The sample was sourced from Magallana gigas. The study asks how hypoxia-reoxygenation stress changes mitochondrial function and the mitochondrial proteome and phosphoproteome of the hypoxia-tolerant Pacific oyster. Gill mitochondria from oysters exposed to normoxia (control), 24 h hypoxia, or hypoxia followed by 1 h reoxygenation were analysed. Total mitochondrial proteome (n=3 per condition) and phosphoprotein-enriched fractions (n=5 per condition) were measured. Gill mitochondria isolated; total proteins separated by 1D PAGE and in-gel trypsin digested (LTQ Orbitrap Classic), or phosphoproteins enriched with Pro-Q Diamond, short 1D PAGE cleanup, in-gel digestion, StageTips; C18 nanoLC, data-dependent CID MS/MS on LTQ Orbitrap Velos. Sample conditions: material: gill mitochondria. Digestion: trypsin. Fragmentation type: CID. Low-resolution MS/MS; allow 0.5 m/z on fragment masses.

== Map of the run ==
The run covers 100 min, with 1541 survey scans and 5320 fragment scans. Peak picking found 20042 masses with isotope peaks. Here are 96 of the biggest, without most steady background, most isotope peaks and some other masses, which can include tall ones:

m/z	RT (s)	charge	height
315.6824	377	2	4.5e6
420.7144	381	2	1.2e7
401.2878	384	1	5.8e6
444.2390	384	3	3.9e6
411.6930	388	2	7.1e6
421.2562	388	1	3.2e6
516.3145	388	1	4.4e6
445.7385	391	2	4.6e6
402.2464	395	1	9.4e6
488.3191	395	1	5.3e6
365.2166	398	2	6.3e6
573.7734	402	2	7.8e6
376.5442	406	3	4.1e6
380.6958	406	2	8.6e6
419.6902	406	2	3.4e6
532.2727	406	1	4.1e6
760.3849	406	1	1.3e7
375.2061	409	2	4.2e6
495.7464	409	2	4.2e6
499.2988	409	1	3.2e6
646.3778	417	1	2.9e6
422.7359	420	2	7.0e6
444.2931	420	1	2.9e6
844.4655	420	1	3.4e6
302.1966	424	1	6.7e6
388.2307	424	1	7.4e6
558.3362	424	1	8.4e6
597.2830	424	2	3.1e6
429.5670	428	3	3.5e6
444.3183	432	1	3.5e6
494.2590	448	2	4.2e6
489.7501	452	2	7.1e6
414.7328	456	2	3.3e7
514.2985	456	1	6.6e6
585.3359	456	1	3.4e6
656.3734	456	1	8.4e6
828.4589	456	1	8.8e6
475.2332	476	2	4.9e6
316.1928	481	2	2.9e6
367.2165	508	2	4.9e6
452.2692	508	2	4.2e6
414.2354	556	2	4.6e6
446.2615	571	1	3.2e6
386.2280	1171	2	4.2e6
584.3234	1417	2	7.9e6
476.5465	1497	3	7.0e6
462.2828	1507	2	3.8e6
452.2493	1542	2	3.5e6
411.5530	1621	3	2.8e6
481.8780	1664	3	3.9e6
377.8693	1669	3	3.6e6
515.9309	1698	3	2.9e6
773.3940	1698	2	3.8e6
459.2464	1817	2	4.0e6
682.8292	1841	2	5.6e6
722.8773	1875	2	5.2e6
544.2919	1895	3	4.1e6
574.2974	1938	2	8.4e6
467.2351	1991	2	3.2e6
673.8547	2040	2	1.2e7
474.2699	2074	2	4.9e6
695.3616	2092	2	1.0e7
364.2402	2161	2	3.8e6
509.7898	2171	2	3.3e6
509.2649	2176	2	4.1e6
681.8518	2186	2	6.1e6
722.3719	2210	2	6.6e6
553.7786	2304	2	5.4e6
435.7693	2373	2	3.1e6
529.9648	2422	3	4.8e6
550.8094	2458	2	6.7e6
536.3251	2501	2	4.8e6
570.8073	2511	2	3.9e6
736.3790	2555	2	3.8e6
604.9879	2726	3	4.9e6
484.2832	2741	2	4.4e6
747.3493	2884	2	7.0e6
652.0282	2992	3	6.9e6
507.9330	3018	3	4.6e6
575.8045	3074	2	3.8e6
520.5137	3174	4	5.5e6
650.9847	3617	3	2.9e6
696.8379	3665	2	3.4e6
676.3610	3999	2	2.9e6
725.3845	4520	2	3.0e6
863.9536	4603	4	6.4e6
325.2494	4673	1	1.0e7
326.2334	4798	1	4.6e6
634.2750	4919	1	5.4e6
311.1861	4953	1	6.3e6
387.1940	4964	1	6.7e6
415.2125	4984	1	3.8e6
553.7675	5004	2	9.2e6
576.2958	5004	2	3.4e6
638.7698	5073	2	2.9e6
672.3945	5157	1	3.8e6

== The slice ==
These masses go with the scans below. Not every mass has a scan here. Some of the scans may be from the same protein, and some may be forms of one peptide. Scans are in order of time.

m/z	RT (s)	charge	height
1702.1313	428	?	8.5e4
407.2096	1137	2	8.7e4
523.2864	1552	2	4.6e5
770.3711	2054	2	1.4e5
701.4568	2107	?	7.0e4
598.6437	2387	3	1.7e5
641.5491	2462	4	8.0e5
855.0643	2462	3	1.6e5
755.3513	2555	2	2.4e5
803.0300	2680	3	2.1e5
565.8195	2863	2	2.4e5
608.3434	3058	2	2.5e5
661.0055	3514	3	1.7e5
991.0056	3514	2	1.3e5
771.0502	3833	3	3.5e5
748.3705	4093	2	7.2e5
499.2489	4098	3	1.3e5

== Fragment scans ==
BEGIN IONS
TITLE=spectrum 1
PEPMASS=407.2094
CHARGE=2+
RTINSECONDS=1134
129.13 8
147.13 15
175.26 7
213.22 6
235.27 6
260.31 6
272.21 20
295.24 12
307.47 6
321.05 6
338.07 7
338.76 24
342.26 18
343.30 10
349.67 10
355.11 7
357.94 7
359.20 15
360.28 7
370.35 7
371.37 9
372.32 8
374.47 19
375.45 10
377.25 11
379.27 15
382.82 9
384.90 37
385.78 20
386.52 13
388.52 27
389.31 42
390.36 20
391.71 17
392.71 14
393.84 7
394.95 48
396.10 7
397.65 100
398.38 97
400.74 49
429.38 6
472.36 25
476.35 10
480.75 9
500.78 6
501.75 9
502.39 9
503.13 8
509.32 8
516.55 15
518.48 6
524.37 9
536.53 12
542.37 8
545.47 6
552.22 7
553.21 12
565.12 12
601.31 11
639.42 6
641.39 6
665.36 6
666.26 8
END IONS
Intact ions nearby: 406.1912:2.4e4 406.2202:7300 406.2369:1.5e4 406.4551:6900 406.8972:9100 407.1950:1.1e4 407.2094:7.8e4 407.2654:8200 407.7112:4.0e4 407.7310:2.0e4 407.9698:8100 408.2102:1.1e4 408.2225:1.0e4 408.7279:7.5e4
Potential peptides:
1. DPESLPR, probability 0.95
Fragment assignments: y1 (175.26), b2 (213.22), y2 (272.21), b3 (342.26), precursor-H2O²⁺ (398.38), b4 (429.38), y4 (472.36), b5-H2O (524.37), b5 (542.37), y5 (601.31), b6 (639.42)

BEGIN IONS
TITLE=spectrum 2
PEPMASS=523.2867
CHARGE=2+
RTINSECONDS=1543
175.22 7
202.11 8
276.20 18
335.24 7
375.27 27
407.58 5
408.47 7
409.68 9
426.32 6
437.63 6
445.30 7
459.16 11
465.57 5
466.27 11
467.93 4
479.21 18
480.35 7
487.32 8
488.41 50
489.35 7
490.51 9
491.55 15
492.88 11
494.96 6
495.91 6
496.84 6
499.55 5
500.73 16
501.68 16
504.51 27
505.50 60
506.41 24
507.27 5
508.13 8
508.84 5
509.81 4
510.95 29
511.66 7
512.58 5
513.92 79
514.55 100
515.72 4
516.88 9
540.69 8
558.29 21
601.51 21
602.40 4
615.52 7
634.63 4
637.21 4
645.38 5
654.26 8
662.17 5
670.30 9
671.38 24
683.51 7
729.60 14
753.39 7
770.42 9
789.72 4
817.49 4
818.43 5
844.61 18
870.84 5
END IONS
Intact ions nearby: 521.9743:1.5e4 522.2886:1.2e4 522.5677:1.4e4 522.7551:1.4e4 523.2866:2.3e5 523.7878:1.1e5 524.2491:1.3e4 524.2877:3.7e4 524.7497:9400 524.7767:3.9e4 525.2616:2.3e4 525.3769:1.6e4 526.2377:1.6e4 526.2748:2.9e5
Potential peptides:
1. NSDQIIVTR, probability 0.99
Fragment assignments: y1 (175.22), b2 (202.11), y2 (276.20), y3 (375.27), b4 (445.30), y8²⁺ (466.27), y4 (488.41), y4 iso1 (489.35), precursor-H2O²⁺ (514.55), b5 (558.29), y5 (601.51), y5 iso1 (602.40), b6 (671.38), y6 (729.60), b7-NH3 (753.39), b7 (770.42), y7 (844.61)

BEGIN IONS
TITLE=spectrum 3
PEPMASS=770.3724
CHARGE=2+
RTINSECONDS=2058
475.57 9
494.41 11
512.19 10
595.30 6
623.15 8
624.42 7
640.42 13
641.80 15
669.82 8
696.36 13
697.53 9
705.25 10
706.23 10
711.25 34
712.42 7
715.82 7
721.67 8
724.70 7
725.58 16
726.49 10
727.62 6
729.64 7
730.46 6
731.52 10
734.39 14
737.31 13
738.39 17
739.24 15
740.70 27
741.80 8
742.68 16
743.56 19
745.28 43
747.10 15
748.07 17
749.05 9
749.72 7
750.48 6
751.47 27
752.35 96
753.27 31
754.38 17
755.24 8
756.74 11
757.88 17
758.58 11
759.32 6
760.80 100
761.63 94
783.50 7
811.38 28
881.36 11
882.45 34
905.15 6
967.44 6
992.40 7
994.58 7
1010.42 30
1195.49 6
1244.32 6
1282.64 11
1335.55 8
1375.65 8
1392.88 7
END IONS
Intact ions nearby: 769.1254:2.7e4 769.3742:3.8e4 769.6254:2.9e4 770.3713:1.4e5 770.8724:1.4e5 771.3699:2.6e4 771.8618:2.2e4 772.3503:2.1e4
Potential peptides:
1. EQSGQQADTTSFIK, probability 0.99
Fragment assignments: y4 (494.41), b5-H2O (512.19), y5 (595.30), b6-H2O (640.42), y12²⁺ (641.80), y6 (696.36), b7-H2O (711.25), b7-H2O iso1 (712.42), y7 (811.38), y8 (882.45), y9-H2O (992.40), y9 (1010.42), y11 (1195.49), y12 (1282.64), b13-H2O (1375.65)

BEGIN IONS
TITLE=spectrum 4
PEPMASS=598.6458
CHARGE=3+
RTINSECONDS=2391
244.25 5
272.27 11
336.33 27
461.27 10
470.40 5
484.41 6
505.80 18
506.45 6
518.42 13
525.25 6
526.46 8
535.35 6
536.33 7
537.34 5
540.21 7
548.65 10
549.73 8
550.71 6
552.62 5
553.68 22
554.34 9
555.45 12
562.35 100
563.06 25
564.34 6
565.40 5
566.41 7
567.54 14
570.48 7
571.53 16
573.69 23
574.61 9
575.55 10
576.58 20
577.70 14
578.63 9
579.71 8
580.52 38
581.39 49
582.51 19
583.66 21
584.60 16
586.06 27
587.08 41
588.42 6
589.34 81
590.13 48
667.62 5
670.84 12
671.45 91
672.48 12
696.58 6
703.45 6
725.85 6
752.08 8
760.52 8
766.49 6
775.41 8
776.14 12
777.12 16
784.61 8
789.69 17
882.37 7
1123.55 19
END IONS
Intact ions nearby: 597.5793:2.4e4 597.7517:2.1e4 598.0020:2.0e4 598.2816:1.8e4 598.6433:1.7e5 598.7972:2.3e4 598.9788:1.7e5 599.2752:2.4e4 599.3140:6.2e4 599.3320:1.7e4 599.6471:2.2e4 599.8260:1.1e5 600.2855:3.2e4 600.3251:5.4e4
Potential peptides:
1. AGLPDDKNQAIPIGDGGR, probability 0.90
Fragment assignments: y7²⁺ (336.33), y5 (461.27), b9²⁺ (470.40), b10²⁺ (505.80), y15³⁺ (518.42), b11²⁺ (562.35), b13²⁺ (667.62), y13²⁺ (670.84), y7 (671.45), y7 iso1 (672.48), y8-H2O (766.49), y15²⁺ (777.12), y8 (784.61), b11 (1123.55)

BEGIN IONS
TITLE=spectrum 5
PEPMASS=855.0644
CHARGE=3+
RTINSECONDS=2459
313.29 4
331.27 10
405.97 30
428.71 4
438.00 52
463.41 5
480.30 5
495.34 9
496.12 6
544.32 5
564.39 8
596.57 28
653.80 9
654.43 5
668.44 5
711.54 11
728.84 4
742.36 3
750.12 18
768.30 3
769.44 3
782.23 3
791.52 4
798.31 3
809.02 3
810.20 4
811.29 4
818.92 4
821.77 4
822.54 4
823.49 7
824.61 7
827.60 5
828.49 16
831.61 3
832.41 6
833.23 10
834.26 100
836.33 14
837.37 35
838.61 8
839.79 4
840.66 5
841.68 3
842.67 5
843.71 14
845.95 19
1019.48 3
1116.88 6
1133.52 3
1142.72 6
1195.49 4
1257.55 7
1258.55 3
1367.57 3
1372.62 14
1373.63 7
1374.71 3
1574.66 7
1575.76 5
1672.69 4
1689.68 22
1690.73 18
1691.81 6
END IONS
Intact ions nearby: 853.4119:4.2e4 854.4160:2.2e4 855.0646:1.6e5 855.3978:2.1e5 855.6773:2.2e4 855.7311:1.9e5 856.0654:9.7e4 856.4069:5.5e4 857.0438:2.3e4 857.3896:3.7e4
Potential peptides:
1. NSDQIIVTRDDDSDDPIM(ox)ADRR, probability 0.90
Fragment assignments: y2 (331.27), y7²⁺ (438.00), y8²⁺ (495.34), y10²⁺ (596.57), y11²⁺ (653.80), y12²⁺ (711.54), a7 (742.36), y19³⁺ (750.12), b15-H2O²⁺ (836.33), b20²⁺ (1116.88), b11 (1257.55), b11 iso1 (1258.55), b12 (1372.62), b12 iso1 (1373.63), b14 (1574.66), b14 iso1 (1575.76), b15-NH3 (1672.69), b15 (1689.68), b15 iso1 (1690.73)

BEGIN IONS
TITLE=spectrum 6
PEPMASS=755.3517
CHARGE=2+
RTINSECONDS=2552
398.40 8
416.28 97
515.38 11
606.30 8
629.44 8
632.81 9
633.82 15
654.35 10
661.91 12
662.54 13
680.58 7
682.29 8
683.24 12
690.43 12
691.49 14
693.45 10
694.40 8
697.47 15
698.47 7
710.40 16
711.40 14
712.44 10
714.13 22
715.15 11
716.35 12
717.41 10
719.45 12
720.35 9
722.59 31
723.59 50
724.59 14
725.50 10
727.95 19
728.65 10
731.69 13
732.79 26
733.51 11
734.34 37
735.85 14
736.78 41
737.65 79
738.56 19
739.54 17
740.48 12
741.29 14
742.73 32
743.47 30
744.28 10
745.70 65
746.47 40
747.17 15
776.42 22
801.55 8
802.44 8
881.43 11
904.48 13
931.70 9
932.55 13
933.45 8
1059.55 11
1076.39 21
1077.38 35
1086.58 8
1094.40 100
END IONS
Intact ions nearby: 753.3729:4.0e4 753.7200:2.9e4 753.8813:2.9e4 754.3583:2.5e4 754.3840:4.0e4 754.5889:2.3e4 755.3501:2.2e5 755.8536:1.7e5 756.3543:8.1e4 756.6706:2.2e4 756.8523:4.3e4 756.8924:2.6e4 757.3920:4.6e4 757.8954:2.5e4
Potential peptides:
1. M(ox)FEETLNNVPDGK, probability 0.99
Fragment assignments: y4 (416.28), y5 (515.38), y6 (629.44), b5 (654.35), y7 (743.47), y7 iso1 (744.28), b7 (881.43), y10 (1086.58), b9 (1094.40)

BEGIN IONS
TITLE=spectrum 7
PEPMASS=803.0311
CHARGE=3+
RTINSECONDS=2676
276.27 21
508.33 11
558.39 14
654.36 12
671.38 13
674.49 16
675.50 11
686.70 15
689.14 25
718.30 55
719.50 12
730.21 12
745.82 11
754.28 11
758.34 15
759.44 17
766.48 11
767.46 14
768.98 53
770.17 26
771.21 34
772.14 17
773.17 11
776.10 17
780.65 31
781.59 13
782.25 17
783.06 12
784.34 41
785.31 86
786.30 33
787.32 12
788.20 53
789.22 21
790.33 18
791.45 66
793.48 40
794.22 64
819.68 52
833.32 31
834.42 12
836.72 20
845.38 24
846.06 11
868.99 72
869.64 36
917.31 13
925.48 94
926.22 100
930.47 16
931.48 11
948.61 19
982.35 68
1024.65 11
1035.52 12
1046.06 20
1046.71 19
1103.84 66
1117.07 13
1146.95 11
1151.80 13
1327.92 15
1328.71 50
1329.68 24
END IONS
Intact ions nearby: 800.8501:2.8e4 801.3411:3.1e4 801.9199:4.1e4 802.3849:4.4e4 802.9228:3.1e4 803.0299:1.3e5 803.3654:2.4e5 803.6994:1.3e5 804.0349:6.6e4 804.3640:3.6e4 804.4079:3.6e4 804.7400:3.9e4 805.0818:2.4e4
Compared with scan 2, the neutral mass is about 1361.51 Da heavier. Shared peaks include that scan's b5 and b6. Shifted by that mass, divided by the ion's charge: scan 2's y8²⁺ to 1146.95 (y20²⁺ here).
Potential peptides:
1. NSDQIIVTRDDDSDDPIM(ox)ADR, probability 0.99
Fragment assignments: y4 (508.33), b5 (558.39), b6-NH3 (654.36), b6 (671.38), b12²⁺ (686.70), y6 (718.30), y6 iso1 (719.50), b13²⁺ or y19-H2O³⁺ (730.21), y13²⁺ (768.98), b14²⁺ (788.20), y14²⁺ (819.68), y7 (833.32), y7 iso1 (834.42), b15²⁺ (845.38), y15²⁺ (868.99), y16²⁺ (925.48), y8 (948.61), y17²⁺ (982.35), y9 (1035.52), y18²⁺ (1046.06), y19²⁺ (1103.84), b20²⁺ (1117.07), y20²⁺ (1146.95)

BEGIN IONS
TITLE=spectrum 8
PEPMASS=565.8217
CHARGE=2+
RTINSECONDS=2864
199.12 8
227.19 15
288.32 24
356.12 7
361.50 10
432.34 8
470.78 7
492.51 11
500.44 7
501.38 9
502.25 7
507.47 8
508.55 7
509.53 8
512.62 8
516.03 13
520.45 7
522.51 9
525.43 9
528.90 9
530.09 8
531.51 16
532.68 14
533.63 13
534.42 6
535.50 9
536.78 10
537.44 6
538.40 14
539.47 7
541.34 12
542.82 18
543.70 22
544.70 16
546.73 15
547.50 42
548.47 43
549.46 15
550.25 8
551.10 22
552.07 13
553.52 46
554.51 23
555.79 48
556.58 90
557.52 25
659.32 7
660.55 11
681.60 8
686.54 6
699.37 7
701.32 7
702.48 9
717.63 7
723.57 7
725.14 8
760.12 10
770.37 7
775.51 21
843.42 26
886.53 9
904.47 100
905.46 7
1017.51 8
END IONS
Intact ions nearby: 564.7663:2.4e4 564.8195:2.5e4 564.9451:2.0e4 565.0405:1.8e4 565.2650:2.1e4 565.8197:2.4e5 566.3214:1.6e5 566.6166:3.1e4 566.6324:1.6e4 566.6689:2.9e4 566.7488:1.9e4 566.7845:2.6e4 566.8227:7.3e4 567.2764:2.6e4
Potential peptides:
1. ILEDEVATLK, probability 0.99
Fragment assignments: a2 (199.12), b2 (227.19), b3 (356.12), y3 (361.50), y4 (432.34), y9²⁺ (509.53), y5 (531.51), precursor-H2O²⁺ (556.58), y6 (660.55), b6 (699.37), b7 (770.37), y7 (775.51), y8-H2O (886.53), y8 (904.47), y8 iso1 (905.46), y9 (1017.51)

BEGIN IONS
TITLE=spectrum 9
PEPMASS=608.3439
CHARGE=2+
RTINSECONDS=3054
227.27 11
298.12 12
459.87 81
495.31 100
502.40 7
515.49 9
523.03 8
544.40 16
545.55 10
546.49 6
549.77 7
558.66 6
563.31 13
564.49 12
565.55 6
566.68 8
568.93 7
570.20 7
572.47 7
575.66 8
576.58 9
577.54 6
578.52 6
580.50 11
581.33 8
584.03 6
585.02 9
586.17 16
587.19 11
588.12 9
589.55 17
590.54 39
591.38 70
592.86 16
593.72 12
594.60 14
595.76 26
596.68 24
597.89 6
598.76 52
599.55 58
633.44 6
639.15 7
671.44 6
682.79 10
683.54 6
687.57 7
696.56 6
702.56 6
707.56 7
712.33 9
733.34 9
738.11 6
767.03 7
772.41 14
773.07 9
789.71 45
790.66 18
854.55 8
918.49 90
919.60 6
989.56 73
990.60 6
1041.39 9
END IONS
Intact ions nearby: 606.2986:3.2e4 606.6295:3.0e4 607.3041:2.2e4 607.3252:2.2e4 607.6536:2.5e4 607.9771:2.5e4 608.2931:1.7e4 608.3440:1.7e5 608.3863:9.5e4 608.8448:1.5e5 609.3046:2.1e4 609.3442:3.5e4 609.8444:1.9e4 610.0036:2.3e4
Potential peptides:
1. ILAPM(diox)LAEAVR, probability 0.85
Fragment assignments: b2 (227.27), b3 (298.12), y8²⁺ (459.87), y9²⁺ (495.31), precursor-H2O²⁺ (599.55), b6 (671.44), y8 (918.49), y8 iso1 (919.60), y9 (989.56), y9 iso1 (990.60)

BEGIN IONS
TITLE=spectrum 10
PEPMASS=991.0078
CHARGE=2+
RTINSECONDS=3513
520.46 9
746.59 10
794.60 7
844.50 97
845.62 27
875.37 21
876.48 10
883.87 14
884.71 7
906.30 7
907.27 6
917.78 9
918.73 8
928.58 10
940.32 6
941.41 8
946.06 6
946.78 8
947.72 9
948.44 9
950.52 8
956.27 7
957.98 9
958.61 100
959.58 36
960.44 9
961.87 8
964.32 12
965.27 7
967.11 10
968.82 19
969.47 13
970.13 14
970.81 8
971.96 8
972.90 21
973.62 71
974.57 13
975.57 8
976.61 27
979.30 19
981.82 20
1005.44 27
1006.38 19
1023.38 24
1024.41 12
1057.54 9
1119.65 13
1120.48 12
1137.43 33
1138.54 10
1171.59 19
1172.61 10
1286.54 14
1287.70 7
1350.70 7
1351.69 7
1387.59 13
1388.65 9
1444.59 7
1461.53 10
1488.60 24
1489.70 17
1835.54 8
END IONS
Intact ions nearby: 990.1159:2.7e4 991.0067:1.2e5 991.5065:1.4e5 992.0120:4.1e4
Potential peptides:
1. ETYVTTDNVNPNLM(ox)LLK, probability 0.99
Fragment assignments: y14²⁺ (794.60), y7 (844.50), y7 iso1 (845.62), b8-H2O (906.30), y8-H2O (940.32), y8-NH3 (941.41), y8 (958.61), y8 iso1 (959.58), precursor-H2O²⁺ (981.82), b9-H2O (1005.44), b9 (1023.38), b9 iso1 (1024.41), y9 (1057.54), b10 (1137.43), b10 iso1 (1138.54), y10 (1171.59), y10 iso1 (1172.61), y11 (1286.54), y11 iso1 (1287.70), y12 (1387.59), y12 iso1 (1388.65), b13-NH3 (1444.59), b13 (1461.53), y13 (1488.60), y13 iso1 (1489.70)

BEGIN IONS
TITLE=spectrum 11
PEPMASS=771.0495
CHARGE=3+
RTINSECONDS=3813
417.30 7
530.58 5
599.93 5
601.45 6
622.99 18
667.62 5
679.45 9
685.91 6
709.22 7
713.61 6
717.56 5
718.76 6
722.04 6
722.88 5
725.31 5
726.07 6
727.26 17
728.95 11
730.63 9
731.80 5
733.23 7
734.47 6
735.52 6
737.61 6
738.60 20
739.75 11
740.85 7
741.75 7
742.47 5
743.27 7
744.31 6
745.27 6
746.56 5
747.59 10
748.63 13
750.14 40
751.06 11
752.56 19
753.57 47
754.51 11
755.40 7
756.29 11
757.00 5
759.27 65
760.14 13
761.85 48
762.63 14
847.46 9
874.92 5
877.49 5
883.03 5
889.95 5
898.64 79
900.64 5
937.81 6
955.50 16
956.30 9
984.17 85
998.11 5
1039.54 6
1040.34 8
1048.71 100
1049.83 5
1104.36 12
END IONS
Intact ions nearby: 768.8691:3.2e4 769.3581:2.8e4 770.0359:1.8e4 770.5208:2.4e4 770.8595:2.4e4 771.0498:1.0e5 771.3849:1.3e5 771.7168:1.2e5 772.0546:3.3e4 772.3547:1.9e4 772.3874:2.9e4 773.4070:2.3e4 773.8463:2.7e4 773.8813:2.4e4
Potential peptides:
1. NTEGNPLEVIRDENEALQNR, probability 0.99
Fragment assignments: y3 (417.30), y5 (601.45), y10²⁺ (622.99), y11²⁺ (679.45), y12²⁺ (728.95), y6 (730.63), y6 iso1 (731.80), y15²⁺ (898.64), y16²⁺ or y8-H2O (955.50), y17²⁺ (984.17), y18²⁺ (1048.71)

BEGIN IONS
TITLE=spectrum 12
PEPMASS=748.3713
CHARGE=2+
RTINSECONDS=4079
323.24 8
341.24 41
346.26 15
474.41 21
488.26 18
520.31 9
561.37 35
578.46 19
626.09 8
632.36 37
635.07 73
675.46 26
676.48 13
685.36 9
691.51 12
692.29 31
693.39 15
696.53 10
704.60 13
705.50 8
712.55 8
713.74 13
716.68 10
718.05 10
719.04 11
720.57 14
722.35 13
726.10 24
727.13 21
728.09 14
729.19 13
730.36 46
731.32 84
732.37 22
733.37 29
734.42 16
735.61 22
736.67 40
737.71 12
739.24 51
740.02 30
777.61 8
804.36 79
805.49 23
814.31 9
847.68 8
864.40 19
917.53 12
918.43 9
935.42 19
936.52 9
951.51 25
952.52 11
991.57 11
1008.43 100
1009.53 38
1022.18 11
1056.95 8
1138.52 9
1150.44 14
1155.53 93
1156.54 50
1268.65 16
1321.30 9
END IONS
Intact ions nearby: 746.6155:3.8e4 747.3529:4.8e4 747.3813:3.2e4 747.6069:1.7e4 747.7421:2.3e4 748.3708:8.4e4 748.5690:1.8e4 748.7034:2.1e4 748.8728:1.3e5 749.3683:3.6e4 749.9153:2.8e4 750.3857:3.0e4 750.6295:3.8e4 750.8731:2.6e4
Potential peptides:
1. NLLFGFGDASQGNR, probability 0.99
Fragment assignments: b3-H2O (323.24), b3 (341.24), y3 (346.26), y4 (474.41), b4 (488.26), y5 (561.37), y11²⁺ (578.46), y6 (632.36), y12²⁺ (635.07), b6-NH3 (675.46), b6-NH3 iso1 (676.48), y13²⁺ (691.51), b6 (692.29), b6 iso1 (693.39), y7-NH3 (730.36), b7-H2O (731.32), precursor-H2O²⁺ (739.24), y8 (804.36), y8 iso1 (805.49), b8 (864.40), b9-H2O (917.53), b9 (935.42), b9 iso1 (936.52), y9 (951.51), y9 iso1 (952.52), y10 (1008.43), y10 iso1 (1009.53), y11-NH3 (1138.52), b11 (1150.44), y11 (1155.53), y11 iso1 (1156.54), y12 (1268.65)

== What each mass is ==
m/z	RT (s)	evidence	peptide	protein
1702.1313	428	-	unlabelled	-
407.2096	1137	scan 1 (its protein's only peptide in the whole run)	DPESLPR	Basement membrane-specific heparan sulfate proteoglycan core protein (K1R6E6) (rests on one peptide)
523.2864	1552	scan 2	NSDQIIVTR	G8 domain-containing protein (A0A8W8MA09)
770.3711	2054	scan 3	EQSGQQADTTSFIK	LTD domain-containing protein (A0A8W8N3D5)
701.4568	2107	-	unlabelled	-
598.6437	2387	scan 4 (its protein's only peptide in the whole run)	AGLPDDKNQAIPIGDGGR	Alpha-mannosidase (K1Q1N1) (rests on one peptide)
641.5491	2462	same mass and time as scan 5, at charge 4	NSDQIIVTRDDDSDDPIM(ox)ADRR	G8 domain-containing protein (A0A8W8MA09)
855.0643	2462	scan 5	NSDQIIVTRDDDSDDPIM(ox)ADRR	G8 domain-containing protein (A0A8W8MA09)
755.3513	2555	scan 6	M(ox)FEETLNNVPDGK	G8 domain-containing protein (A0A8W8MA09)
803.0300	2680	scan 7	NSDQIIVTRDDDSDDPIM(ox)ADR	G8 domain-containing protein (A0A8W8MA09)
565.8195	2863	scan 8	ILEDEVATLK	LTD domain-containing protein (A0A8W8N3D5)
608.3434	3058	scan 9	ILAPM(diox)LAEAVR	Trifunctional enzyme subunit alpha, mitochondrial (K1QSX8)
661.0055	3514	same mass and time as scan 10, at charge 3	ETYVTTDNVNPNLM(ox)LLK	Metalloendopeptidase (A0A8W8NU00)
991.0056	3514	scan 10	ETYVTTDNVNPNLM(ox)LLK	Metalloendopeptidase (A0A8W8NU00)
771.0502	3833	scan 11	NTEGNPLEVIRDENEALQNR	VWFA domain-containing protein (A0A8W8MZW5)
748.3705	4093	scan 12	NLLFGFGDASQGNR	G8 domain-containing protein (A0A8W8MA09)
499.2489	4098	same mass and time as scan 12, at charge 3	NLLFGFGDASQGNR	G8 domain-containing protein (A0A8W8MA09)

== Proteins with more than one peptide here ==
- Scans 2, 5, 6, 7 and 12: 5 peptides of G8 domain-containing protein (A0A8W8MA09, Magallana gigas). These scans cover residues 224-236, 798-811 and 886-907 of its 1098 residues.
- Scans 3 and 8: 2 peptides of LTD domain-containing protein (A0A8W8N3D5, Magallana gigas). These scans cover residues 246-259 and 263-272 of its 1156 residues.